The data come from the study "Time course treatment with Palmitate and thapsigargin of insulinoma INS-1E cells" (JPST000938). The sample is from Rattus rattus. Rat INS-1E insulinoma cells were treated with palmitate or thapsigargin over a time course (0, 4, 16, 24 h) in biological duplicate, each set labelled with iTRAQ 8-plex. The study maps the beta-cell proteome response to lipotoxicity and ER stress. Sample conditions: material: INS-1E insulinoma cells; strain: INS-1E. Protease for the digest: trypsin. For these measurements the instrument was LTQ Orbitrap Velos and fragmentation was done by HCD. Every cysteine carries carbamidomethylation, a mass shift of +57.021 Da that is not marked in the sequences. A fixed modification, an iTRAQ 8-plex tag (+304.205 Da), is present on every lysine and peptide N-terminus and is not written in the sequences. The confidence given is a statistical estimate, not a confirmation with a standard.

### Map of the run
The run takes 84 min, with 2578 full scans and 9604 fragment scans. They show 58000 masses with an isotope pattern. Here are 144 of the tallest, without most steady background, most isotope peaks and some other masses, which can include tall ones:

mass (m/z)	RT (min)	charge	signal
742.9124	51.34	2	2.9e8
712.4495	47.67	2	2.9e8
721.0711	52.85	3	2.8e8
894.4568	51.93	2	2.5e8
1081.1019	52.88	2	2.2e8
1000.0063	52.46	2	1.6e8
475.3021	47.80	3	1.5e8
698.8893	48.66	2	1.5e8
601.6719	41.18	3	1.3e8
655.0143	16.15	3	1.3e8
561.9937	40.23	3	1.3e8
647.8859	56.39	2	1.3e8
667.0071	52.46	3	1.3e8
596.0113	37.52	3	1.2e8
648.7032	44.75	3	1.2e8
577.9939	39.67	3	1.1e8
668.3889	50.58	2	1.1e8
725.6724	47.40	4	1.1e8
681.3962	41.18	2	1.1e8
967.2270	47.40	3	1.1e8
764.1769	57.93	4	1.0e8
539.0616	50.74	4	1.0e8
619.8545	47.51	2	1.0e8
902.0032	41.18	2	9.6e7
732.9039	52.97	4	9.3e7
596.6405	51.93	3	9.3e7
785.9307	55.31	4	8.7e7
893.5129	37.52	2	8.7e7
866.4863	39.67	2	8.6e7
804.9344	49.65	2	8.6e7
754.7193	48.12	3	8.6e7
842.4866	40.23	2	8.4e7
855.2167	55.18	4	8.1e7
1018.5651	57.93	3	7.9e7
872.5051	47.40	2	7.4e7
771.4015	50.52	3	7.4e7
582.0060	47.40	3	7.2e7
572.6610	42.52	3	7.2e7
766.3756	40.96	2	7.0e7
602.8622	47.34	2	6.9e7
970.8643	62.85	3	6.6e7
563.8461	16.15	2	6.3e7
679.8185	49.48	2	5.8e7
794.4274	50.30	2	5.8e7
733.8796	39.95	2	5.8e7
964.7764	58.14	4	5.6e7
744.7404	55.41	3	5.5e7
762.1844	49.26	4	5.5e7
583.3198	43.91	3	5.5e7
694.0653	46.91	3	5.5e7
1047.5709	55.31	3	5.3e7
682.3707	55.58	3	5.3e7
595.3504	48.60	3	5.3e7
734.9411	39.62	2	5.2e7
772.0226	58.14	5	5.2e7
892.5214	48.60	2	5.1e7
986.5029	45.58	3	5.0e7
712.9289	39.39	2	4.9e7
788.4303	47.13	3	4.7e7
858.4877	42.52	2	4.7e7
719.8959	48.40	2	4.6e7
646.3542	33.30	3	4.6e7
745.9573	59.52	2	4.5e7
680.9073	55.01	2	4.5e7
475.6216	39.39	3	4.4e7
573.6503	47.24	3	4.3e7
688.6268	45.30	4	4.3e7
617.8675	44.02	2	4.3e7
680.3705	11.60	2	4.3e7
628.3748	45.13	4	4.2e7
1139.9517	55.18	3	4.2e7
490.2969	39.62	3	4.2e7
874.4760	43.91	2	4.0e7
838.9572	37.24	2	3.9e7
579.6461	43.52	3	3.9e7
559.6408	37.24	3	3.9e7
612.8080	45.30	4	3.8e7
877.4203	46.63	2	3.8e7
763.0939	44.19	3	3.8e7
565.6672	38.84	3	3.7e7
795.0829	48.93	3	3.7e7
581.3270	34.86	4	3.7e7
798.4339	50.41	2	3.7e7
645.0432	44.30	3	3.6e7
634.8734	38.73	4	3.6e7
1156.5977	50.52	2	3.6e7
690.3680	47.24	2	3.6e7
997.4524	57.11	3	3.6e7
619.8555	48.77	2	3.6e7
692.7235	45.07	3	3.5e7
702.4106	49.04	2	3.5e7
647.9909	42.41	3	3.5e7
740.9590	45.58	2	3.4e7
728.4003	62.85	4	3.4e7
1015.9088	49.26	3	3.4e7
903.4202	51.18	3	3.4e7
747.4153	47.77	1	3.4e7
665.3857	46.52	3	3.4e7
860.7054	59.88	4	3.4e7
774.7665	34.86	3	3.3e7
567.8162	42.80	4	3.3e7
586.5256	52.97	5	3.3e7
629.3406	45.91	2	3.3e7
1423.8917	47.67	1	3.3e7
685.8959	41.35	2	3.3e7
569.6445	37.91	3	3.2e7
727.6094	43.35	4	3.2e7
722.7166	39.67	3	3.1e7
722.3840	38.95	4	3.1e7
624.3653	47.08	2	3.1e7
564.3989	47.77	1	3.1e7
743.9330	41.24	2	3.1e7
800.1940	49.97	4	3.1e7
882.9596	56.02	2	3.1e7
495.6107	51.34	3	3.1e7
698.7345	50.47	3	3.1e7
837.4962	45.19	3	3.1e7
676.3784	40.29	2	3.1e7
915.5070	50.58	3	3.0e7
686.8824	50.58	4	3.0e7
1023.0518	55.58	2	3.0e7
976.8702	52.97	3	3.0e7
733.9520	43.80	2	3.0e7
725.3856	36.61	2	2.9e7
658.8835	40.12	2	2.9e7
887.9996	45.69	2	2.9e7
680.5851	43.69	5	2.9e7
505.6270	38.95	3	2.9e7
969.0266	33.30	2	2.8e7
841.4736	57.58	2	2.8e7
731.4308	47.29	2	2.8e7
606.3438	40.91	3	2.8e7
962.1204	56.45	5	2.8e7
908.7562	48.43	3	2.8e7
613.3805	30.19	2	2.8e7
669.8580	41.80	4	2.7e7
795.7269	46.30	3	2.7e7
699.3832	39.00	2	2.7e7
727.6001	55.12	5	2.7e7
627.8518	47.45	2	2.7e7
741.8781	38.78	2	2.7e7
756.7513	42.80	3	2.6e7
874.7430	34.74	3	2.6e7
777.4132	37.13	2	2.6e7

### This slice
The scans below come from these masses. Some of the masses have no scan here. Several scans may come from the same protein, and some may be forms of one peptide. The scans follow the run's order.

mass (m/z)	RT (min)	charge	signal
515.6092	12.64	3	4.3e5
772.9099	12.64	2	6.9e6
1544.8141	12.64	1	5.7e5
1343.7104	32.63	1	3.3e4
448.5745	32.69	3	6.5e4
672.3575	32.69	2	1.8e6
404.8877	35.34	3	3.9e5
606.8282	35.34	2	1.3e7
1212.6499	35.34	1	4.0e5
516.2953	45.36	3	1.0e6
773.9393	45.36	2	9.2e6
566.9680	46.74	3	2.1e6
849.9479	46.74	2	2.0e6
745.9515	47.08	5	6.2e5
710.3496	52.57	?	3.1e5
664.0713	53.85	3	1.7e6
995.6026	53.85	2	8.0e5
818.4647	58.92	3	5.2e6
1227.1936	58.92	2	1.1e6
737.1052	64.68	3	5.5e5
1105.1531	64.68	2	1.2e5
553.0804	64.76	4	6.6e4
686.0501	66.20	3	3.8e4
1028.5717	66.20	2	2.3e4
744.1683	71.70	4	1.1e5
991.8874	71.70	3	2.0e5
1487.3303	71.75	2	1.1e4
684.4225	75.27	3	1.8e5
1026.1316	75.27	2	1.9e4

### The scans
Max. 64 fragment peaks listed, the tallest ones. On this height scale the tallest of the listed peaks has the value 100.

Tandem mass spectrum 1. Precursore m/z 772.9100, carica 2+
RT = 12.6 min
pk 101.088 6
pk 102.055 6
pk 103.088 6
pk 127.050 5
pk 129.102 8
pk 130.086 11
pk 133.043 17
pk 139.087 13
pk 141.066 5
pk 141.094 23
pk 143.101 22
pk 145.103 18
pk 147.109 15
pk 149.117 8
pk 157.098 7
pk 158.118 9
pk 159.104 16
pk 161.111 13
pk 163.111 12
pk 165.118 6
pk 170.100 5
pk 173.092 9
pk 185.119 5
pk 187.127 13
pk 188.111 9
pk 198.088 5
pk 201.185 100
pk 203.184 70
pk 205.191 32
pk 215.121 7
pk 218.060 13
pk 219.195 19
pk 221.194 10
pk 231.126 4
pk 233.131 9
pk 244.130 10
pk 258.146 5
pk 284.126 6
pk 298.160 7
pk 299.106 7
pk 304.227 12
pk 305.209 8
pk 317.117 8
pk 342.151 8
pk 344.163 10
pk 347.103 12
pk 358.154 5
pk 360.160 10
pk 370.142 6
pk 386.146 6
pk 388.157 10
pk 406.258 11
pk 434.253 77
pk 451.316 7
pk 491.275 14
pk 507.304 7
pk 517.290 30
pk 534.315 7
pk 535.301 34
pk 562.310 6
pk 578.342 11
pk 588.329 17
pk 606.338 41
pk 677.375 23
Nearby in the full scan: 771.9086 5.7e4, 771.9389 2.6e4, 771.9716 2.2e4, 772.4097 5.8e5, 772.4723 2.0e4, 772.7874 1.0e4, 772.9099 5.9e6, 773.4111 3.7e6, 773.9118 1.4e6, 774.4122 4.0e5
Candidate sequences: {"ETAAACGEK": "very high, 99%"}
Source protein: Translin (Tsn, E9PT79, Rattus norvegicus)
What each peak is:
imm(E)	102.06
imm(C(cam))	133.04
int TAA	244.13
tag ion	305.21
int CGE	347.10
a1	406.26
b1	434.25
y1	451.32
a2	507.30
b2-H2O	517.29
b2	535.30
a3	578.34
b3-H2O	588.33
b3	606.34
b4	677.38

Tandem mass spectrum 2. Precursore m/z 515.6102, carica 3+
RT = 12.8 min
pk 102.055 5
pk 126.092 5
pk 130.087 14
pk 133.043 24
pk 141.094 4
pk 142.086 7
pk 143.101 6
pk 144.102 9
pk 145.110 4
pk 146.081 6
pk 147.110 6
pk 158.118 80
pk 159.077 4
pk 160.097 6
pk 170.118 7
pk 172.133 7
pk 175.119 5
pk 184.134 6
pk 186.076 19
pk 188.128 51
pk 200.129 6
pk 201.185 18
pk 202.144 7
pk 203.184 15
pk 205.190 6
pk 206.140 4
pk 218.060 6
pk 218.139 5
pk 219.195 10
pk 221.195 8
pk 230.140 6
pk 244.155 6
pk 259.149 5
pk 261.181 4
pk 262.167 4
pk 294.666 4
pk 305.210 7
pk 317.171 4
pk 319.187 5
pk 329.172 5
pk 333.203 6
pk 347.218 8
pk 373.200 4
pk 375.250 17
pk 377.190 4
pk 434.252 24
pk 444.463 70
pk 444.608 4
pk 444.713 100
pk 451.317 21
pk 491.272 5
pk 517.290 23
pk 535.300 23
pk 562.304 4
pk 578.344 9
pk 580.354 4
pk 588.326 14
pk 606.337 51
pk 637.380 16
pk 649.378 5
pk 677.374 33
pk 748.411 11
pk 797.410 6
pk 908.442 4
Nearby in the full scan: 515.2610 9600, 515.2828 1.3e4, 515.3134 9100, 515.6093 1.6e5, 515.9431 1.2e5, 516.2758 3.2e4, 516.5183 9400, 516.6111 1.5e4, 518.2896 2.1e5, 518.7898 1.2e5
The same neutral mass as scan 1, at another charge and at about the same time. Recurring here: that scan's b1, b2, b3, b4 and y1.
Candidate sequences: {"ETAAACGEK": "very high, 99%"}
Source protein: Translin (Tsn, E9PT79, Rattus norvegicus)
What each peak is:
imm(E)	102.06
imm(C(cam))	133.04
tag ion	305.21
b1	434.25
y1	451.32
b2-H2O	517.29
b2	535.30
a3	578.34
y2	580.35
b3-H2O	588.33
b3	606.34
y3	637.38
a4	649.38
b4	677.37
b5	748.41
y4	797.41
b6	908.44

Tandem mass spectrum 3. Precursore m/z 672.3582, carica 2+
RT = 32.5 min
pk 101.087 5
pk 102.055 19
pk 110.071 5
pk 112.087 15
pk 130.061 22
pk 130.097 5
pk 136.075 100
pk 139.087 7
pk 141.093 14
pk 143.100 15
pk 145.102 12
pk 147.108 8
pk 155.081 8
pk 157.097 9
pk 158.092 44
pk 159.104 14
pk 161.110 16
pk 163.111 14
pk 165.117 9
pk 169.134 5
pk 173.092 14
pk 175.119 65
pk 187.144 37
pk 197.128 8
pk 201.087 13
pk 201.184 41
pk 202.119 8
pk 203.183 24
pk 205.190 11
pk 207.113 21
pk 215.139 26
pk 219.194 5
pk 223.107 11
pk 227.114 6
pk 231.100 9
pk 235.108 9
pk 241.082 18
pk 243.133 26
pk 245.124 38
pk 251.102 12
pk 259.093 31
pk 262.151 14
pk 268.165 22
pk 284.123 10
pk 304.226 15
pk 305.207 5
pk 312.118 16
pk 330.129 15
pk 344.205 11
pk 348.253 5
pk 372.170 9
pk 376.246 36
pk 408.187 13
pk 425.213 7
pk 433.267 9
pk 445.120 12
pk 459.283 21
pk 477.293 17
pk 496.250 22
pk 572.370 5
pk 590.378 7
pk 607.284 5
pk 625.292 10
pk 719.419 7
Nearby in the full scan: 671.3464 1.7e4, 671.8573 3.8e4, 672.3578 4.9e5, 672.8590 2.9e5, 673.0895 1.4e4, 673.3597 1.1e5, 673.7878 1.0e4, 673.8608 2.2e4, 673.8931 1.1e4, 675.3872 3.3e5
Candidate sequences: {"ATIEEAYSR": "very high, 99%"}
Source protein: F-BAR domain only protein 2 (Fcho2, D3ZYR1, Rattus norvegicus)
What each peak is:
imm(E)	102.06
imm(R-NH3)	112.09
imm(Y)	136.08
y1-NH3	158.09
y1	175.12
y2-NH3	245.12
y2	262.15
tag ion	305.21
int EEA-H2O	312.12
int EEA	330.13
a1	348.25
int IEE	372.17
b1	376.25
y3-NH3	408.19
y3	425.21
b2-H2O	459.28
b2	477.29
y4	496.25
b3-H2O	572.37
b3	590.38
y5-H2O	607.28
y5	625.29
b4	719.42

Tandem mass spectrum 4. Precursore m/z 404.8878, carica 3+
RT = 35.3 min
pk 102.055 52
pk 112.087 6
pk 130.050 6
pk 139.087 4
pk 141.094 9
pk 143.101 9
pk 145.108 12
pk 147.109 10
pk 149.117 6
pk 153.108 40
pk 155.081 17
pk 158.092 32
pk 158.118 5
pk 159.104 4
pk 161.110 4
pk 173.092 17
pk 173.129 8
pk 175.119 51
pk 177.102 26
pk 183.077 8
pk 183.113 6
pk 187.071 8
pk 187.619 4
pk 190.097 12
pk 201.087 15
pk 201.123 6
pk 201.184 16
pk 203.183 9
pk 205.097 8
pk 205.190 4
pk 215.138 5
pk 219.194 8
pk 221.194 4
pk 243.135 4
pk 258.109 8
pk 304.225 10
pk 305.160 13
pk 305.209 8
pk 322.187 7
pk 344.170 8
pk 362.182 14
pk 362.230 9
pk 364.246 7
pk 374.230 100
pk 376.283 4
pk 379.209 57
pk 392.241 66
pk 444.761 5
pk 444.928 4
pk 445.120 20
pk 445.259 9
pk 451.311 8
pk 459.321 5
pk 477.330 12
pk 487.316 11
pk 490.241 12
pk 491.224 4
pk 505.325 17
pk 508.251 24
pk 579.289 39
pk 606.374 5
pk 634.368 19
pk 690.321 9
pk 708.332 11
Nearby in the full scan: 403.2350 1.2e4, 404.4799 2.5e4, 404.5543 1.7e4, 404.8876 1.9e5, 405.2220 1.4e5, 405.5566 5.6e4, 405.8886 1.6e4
Candidate sequences: {"SLEAEGFR": "very high, 99%"}
Source protein: Cysteine desulfurase (Nfs1, Q99P39, Rattus norvegicus)
What each peak is:
imm(E)	102.06
imm(R-NH3)	112.09
y1-NH3	158.09
int EA-CO	173.09
y1	175.12
int GF-CO	177.10
int EA-H2O	183.08
int EG	187.07
int EA	201.09
int GF	205.10
int LE-CO	215.14
int LE	243.14
int AEG	258.11
y2-NH3	305.16
tag ion	305.21
y2	322.19
y3-NH3	362.18
a1	364.25
y3	379.21
b1	392.24
a2	477.33
b2-H2O	487.32
y4-H2O	490.24
y4-NH3	491.22
b2	505.33
y4	508.25
y5	579.29
a3	606.37
b3	634.37
y6-H2O	690.32
y6	708.33

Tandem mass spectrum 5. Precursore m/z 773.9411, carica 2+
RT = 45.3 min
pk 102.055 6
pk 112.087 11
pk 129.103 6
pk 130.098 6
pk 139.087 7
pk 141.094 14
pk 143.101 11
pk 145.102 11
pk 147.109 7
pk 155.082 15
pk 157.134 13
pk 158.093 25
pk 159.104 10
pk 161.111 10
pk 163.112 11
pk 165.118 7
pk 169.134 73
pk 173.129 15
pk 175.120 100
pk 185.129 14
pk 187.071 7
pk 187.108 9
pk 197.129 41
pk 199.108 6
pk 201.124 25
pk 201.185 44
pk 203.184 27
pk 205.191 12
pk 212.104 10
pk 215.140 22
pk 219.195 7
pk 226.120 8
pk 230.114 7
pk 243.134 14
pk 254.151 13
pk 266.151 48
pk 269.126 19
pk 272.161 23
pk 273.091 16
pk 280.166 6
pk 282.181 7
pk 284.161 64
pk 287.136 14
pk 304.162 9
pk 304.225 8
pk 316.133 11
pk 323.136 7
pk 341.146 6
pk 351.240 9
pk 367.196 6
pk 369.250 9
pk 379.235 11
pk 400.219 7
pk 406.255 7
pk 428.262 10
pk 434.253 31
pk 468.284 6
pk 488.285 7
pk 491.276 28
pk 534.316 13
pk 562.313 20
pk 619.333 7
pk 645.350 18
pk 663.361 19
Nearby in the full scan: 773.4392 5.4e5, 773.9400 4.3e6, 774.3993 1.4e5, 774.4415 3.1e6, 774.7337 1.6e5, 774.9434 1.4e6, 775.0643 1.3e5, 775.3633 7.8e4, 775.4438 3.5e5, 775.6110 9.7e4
Candidate sequences: {"EGATPVSLALER": "very high, 99%"}
Source protein: A-kinase anchor protein 13 (Akap13, F1M3G7, Rattus norvegicus)
What each peak is:
imm(E)	102.06
imm(R-NH3)	112.09
y1-NH3	158.09
y1	175.12
int GAT-H2O	212.10
int GAT	230.11
int SLA-H2O	254.15
int PVS-H2O	266.15
int SLA	272.16
int PVS	284.16
y2-NH3	287.14
y2	304.16
y3-NH3	400.22
a1	406.26
b1	434.25
int PVSLA	468.28
y4	488.29
b2	491.28
a3	534.32
b3	562.31
b4-H2O	645.35
b4	663.36

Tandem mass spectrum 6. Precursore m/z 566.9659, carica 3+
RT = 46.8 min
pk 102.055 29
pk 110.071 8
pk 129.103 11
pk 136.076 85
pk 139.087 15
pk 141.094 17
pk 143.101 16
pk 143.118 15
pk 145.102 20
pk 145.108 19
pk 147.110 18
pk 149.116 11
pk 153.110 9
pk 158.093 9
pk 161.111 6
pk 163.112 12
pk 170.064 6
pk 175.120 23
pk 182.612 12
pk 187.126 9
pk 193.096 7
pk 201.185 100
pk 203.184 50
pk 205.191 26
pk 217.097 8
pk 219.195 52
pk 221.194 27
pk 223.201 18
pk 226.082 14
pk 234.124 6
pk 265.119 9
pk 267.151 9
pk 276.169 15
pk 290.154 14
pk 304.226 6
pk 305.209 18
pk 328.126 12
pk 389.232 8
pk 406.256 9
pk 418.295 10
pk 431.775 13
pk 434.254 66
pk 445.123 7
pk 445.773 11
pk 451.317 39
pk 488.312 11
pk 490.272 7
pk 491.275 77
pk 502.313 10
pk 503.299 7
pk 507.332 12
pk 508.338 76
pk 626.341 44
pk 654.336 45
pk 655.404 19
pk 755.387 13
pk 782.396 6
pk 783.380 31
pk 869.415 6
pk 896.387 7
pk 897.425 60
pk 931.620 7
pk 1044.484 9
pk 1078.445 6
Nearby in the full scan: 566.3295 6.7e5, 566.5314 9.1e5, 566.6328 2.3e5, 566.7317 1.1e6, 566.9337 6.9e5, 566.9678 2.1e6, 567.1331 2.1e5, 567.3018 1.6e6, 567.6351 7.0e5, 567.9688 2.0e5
Candidate sequences: {"EGYENFFGK": "very high, 99%"}
Source protein: 5'-nucleotidase (Nt5c3a, A6K122, Rattus norvegicus)
What each peak is:
imm(E)	102.06
imm(Y)	136.08
tag ion	305.21
a1	406.26
b1	434.25
y1	451.32
b2	491.28
y2	508.34
a3	626.34
b3	654.34
y3	655.40
a4	755.39
b4	783.38
a5	869.42
b5	897.43
b6	1044.48

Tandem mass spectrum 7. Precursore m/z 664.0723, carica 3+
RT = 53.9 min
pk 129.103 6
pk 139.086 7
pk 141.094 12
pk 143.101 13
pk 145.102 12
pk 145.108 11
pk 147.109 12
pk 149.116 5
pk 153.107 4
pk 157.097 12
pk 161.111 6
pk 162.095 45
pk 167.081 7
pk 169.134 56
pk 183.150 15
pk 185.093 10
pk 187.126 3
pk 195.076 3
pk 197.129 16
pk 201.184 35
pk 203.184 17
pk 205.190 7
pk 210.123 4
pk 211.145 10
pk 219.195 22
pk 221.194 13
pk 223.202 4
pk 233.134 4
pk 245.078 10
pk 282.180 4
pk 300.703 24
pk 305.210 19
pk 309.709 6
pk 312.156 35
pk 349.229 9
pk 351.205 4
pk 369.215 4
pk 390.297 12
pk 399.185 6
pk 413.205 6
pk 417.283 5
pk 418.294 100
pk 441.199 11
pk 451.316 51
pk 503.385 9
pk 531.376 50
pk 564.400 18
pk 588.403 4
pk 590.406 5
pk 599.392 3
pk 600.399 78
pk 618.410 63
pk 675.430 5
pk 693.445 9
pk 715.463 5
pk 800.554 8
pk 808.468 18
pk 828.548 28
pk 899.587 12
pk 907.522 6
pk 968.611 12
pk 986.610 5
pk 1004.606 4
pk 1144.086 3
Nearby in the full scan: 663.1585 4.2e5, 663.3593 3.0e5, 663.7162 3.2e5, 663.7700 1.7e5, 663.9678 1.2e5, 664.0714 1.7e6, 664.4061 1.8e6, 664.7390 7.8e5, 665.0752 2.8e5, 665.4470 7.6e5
Candidate sequences: {"LISPLASPVDEIK": "very high, 99%"}
Source protein: AT hook containing transcription factor 1 (Ahctf1, A0A0G2K160, Rattus norvegicus)
What each peak is:
int SP-CO	157.10
int SP-H2O	167.08
int PV-CO	169.13
int PL-CO	183.15
int SP	185.09
int PV	197.13
int PL	211.15
int DE	245.08
int PLA	282.18
tag ion	305.21
int PVD	312.16
int SPLA	369.22
a1	390.30
int SPVD	399.19
b1	418.29
int PVDE	441.20
y1	451.32
a2	503.39
b2	531.38
y2	564.40
a3	590.41
b3-H2O	600.40
b3	618.41
y3-H2O	675.43
y3	693.45
b4	715.46
a5	800.55
y4	808.47
b5	828.55
b6	899.59
y5	907.52
b7-H2O	968.61
b7	986.61
y6	1004.61

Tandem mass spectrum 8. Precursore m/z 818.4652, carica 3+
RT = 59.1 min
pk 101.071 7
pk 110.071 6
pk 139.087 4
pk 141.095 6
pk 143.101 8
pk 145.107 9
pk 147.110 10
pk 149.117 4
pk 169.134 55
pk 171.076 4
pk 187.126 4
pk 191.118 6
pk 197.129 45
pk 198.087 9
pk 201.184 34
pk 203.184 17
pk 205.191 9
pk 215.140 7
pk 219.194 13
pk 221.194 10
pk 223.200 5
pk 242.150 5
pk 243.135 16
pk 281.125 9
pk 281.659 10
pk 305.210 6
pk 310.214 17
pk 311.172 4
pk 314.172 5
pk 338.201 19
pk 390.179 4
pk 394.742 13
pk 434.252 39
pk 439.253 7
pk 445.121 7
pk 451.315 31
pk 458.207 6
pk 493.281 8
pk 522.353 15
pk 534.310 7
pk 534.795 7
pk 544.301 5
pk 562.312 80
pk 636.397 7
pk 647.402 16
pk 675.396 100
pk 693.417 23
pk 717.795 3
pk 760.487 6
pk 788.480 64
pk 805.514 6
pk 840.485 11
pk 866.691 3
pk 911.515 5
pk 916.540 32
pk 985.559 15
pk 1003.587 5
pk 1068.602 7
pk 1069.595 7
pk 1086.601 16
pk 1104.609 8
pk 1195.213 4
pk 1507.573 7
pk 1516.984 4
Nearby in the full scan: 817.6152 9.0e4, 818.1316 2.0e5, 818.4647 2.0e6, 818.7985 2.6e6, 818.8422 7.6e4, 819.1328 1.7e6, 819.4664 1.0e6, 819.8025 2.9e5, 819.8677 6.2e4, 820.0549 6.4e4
Candidate sequences: {"EQLLQSTPVLEAFGNAK": "very high, 99%"}
Source protein: Unconventional myosin-Ib (Myo1b, Q05096, Rattus norvegicus)
What each peak is:
imm(Q)	101.07
int PV-CO	169.13
int PV	197.13
int LE-CO	215.14
int QL	242.15
int LE	243.14
tag ion	305.21
int PVL	310.21
int LEA	314.17
int AFGN	390.18
b1	434.25
int PVLE	439.25
y1	451.32
y2	522.35
a2	534.31
b2-H2O	544.30
b2	562.31
y3	636.40
a3	647.40
b3	675.40
y4	693.42
a4	760.49
b4	788.48
y5	840.49
y6	911.52
b5	916.54
b6-H2O	985.56
b7-H2O	1086.60
b7	1104.61

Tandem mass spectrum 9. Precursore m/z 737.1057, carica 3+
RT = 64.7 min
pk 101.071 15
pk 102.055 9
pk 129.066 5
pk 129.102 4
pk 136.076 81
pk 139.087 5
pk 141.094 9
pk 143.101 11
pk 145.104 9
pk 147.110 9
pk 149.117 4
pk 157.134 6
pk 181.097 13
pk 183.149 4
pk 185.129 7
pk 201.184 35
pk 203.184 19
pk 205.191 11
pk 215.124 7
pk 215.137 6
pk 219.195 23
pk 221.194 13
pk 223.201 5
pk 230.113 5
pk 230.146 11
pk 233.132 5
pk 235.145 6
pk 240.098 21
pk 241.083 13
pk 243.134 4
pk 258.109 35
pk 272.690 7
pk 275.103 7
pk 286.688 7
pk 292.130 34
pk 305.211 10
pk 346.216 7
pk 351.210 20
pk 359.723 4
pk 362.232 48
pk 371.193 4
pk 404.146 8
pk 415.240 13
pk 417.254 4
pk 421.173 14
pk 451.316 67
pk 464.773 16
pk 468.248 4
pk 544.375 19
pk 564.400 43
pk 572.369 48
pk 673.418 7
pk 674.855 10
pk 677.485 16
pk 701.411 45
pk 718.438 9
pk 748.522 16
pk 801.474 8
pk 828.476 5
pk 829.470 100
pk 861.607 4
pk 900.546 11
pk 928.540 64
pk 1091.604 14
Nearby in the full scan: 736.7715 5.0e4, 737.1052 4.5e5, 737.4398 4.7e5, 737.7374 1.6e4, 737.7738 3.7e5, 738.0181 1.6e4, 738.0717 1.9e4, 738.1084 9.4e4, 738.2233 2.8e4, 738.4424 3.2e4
Candidate sequences: {"GPIEQVYQEIAILK": "very high, 99%"}
Source protein: Calcium/calmodulin-dependent protein kinase kinase 2 (Camkk2, O88831, Rattus norvegicus)
What each peak is:
imm(Q)	101.07
imm(E)	102.06
imm(Y)	136.08
int IA-CO	157.13
int IA	185.13
int IE-CO	215.14
int EQ-CO	230.11
int EQ-H2O	240.10
int IE	243.13
int EQ	258.11
int YQ	292.13
tag ion	305.21
b1	362.23
int IEQ	371.19
int YQE	421.17
y1	451.32
int PIEQ	468.25
a3	544.38
y2	564.40
b3	572.37
a4	673.42
y3	677.49
b4	701.41
y4	748.52
a5	801.47
b5	829.47
y5	861.61
a6	900.55
b6	928.54
b7	1091.60

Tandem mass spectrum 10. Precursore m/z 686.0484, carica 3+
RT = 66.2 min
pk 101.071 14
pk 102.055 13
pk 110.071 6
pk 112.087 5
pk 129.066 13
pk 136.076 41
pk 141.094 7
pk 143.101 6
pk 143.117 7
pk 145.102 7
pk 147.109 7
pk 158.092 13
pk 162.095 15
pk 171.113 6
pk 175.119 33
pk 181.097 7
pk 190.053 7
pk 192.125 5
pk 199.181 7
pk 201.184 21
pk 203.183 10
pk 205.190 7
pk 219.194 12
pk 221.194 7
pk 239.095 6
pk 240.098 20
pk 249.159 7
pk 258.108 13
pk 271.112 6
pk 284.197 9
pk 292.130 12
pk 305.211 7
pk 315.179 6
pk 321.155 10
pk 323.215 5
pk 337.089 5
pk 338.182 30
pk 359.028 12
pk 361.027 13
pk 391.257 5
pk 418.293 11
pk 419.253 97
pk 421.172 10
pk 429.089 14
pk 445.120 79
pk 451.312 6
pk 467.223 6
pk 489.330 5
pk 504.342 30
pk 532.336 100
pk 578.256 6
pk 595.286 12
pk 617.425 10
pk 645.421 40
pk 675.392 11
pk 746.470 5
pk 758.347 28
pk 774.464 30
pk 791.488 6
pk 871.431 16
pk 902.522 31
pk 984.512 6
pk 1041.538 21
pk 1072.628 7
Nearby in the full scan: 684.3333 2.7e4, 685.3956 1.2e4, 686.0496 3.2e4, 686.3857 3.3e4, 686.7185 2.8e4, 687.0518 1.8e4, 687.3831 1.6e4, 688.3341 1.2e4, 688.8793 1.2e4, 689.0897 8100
Candidate sequences: {"NLIEQIGLLYQEYR": "very high, 99%"}
Source protein: Ephexin-1 (Ngef, Q5BKC9, Rattus norvegicus)
What each peak is:
imm(Q)	101.07
imm(E)	102.06
imm(R-NH3)	112.09
imm(Y)	136.08
int IG-CO	143.12
y1-NH3	158.09
int IG	171.11
y1	175.12
int EQ-H2O	240.10
int EQ	258.11
int IGL	284.20
int YQ	292.13
tag ion	305.21
y2-NH3	321.16
y2	338.18
a1	391.26
b1	419.25
int YQE	421.17
y3	467.22
a2	504.34
b2	532.34
y4-NH3	578.26
y4	595.29
a3	617.43
b3	645.42
a4	746.47
y5	758.35
b4	774.46
y6	871.43
b5	902.52
y7	984.51
y8	1041.54
b7	1072.63

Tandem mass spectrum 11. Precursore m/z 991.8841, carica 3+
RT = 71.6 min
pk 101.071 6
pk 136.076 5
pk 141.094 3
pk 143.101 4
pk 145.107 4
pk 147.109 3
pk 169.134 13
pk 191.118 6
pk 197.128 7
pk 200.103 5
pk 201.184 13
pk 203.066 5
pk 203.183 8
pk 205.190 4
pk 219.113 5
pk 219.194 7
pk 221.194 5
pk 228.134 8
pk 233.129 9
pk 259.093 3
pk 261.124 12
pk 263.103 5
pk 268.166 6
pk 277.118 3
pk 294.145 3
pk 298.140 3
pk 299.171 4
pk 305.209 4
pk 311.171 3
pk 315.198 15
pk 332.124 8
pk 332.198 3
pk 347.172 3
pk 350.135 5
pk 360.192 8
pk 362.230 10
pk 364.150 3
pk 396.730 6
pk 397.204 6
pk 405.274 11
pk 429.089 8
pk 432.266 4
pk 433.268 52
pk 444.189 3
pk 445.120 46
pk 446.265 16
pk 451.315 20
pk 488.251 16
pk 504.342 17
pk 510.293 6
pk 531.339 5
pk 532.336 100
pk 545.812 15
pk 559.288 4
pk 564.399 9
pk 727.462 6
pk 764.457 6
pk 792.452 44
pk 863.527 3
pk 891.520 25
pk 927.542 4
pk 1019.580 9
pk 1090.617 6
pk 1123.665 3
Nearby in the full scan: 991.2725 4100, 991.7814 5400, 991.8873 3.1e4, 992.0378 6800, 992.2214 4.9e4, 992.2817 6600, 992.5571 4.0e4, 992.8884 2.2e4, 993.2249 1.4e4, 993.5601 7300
Candidate sequences: {"GAVPYVQAFDSLLANPVAEYLK": "very high, 99%"}
Source protein: Adenylyl cyclase-associated protein 1 (Cap1, Q08163, Rattus norvegicus)
What each peak is:
imm(Q)	101.07
imm(Y)	136.08
int VP-CO	169.13
int AF-CO	191.12
int VP	197.13
int QA	200.10
int DS	203.07
int AF	219.11
int VQ	228.13
int PY-CO	233.13
int PY	261.12
int FD	263.10
int AVP	268.17
int VQA	299.17
tag ion	305.21
int NPV	311.17
int FDS-H2O	332.12
int QAF	347.17
int FDS	350.14
int VPY	360.19
b1	362.23
int AEY	364.15
int PVAE	397.20
a2	405.27
b2	433.27
y1	451.32
int PYVQ	488.25
a3	504.34
b3	532.34
int PYVQA	559.29
y2	564.40
y3	727.46
a5	764.46
b5	792.45
a6	863.53
b6	891.52
y5	927.54
b7	1019.58
b8	1090.62
y7	1123.67

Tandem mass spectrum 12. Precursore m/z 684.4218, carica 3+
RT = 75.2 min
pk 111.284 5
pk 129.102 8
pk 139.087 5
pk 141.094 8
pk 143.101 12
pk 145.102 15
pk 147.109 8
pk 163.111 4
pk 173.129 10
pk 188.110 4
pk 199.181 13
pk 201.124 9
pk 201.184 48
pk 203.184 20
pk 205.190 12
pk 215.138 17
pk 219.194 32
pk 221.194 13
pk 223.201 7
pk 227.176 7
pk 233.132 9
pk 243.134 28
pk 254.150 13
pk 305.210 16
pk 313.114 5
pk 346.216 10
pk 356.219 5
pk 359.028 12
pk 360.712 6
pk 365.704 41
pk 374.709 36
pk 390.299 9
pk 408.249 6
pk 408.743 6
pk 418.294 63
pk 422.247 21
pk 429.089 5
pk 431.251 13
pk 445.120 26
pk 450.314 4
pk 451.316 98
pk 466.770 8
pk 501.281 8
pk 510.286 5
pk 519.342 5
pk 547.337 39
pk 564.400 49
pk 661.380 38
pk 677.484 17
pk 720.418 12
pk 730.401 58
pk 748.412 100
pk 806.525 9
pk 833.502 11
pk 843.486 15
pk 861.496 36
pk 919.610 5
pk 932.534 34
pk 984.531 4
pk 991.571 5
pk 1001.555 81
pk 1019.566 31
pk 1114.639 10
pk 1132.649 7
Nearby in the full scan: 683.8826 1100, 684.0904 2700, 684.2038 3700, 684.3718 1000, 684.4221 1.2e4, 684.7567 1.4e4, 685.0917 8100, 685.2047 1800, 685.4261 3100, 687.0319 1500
Candidate sequences: {"IENSLASLLELLK": "very high, 99%"}
Source protein: N-alpha-acetyltransferase 25, NatB auxiliary subunit (Naa25, Q6QI44, Rattus norvegicus)
What each peak is:
int SL-CO	173.13
int LL-CO	199.18
int SL	201.12
int LE-CO	215.14
int LL	227.18
int LE	243.13
tag ion	305.21
int LLE	356.22
a1	390.30
b1	418.29
y1	451.32
a2	519.34
b2	547.34
y2	564.40
b3	661.38
y3	677.48
a4	720.42
b4-H2O	730.40
b4	748.41
y4	806.53
a5	833.50
b5-H2O	843.49
b5	861.50
y5	919.61
b6	932.53
a7	991.57
b7-H2O	1001.56
b7	1019.57
b8-H2O	1114.64
b8	1132.65

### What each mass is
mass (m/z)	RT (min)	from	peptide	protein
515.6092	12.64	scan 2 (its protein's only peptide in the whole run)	ETAAACGEK	Tsn (rests on one peptide)
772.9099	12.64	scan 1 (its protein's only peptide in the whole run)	ETAAACGEK	Tsn (rests on one peptide)
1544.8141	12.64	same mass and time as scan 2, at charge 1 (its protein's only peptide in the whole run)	ETAAACGEK	Tsn (rests on one peptide)
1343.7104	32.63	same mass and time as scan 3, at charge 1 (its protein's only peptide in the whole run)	ATIEEAYSR	Fcho2 (rests on one peptide)
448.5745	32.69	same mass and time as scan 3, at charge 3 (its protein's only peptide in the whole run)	ATIEEAYSR	Fcho2 (rests on one peptide)
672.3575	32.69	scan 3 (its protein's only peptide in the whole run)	ATIEEAYSR	Fcho2 (rests on one peptide)
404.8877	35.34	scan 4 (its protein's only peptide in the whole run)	SLEAEGFR	Nfs1 (rests on one peptide)
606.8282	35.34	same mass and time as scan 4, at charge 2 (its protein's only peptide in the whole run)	SLEAEGFR	Nfs1 (rests on one peptide)
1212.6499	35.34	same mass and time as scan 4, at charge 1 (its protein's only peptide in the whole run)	SLEAEGFR	Nfs1 (rests on one peptide)
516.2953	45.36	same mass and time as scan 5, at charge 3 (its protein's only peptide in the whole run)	EGATPVSLALER	Akap13 (rests on one peptide)
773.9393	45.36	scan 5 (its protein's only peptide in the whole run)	EGATPVSLALER	Akap13 (rests on one peptide)
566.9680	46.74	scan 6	EGYENFFGK	Nt5c3a
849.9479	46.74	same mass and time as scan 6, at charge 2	EGYENFFGK	Nt5c3a
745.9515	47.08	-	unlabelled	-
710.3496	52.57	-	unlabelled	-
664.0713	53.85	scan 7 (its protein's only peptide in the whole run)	LISPLASPVDEIK	Ahctf1 (rests on one peptide)
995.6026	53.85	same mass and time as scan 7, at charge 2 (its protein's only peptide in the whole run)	LISPLASPVDEIK	Ahctf1 (rests on one peptide)
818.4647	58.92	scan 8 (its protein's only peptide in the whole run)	EQLLQSTPVLEAFGNAK	Myo1b (rests on one peptide)
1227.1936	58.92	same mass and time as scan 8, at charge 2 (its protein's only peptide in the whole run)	EQLLQSTPVLEAFGNAK	Myo1b (rests on one peptide)
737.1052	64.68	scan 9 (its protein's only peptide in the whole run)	GPIEQVYQEIAILK	Camkk2 (rests on one peptide)
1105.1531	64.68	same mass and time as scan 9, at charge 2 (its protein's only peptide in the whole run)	GPIEQVYQEIAILK	Camkk2 (rests on one peptide)
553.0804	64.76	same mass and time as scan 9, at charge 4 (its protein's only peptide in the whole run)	GPIEQVYQEIAILK	Camkk2 (rests on one peptide)
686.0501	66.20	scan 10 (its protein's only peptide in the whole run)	NLIEQIGLLYQEYR	Ngef (rests on one peptide)
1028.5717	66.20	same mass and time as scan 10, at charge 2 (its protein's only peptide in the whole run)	NLIEQIGLLYQEYR	Ngef (rests on one peptide)
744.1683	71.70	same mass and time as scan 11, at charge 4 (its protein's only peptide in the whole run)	GAVPYVQAFDSLLANPVAEYLK	Cap1 (rests on one peptide)
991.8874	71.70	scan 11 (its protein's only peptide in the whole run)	GAVPYVQAFDSLLANPVAEYLK	Cap1 (rests on one peptide)
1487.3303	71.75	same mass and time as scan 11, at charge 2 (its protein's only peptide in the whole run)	GAVPYVQAFDSLLANPVAEYLK	Cap1 (rests on one peptide)
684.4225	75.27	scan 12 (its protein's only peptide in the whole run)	IENSLASLLELLK	Naa25 (rests on one peptide)
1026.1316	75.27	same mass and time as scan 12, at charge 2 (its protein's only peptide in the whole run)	IENSLASLLELLK	Naa25 (rests on one peptide)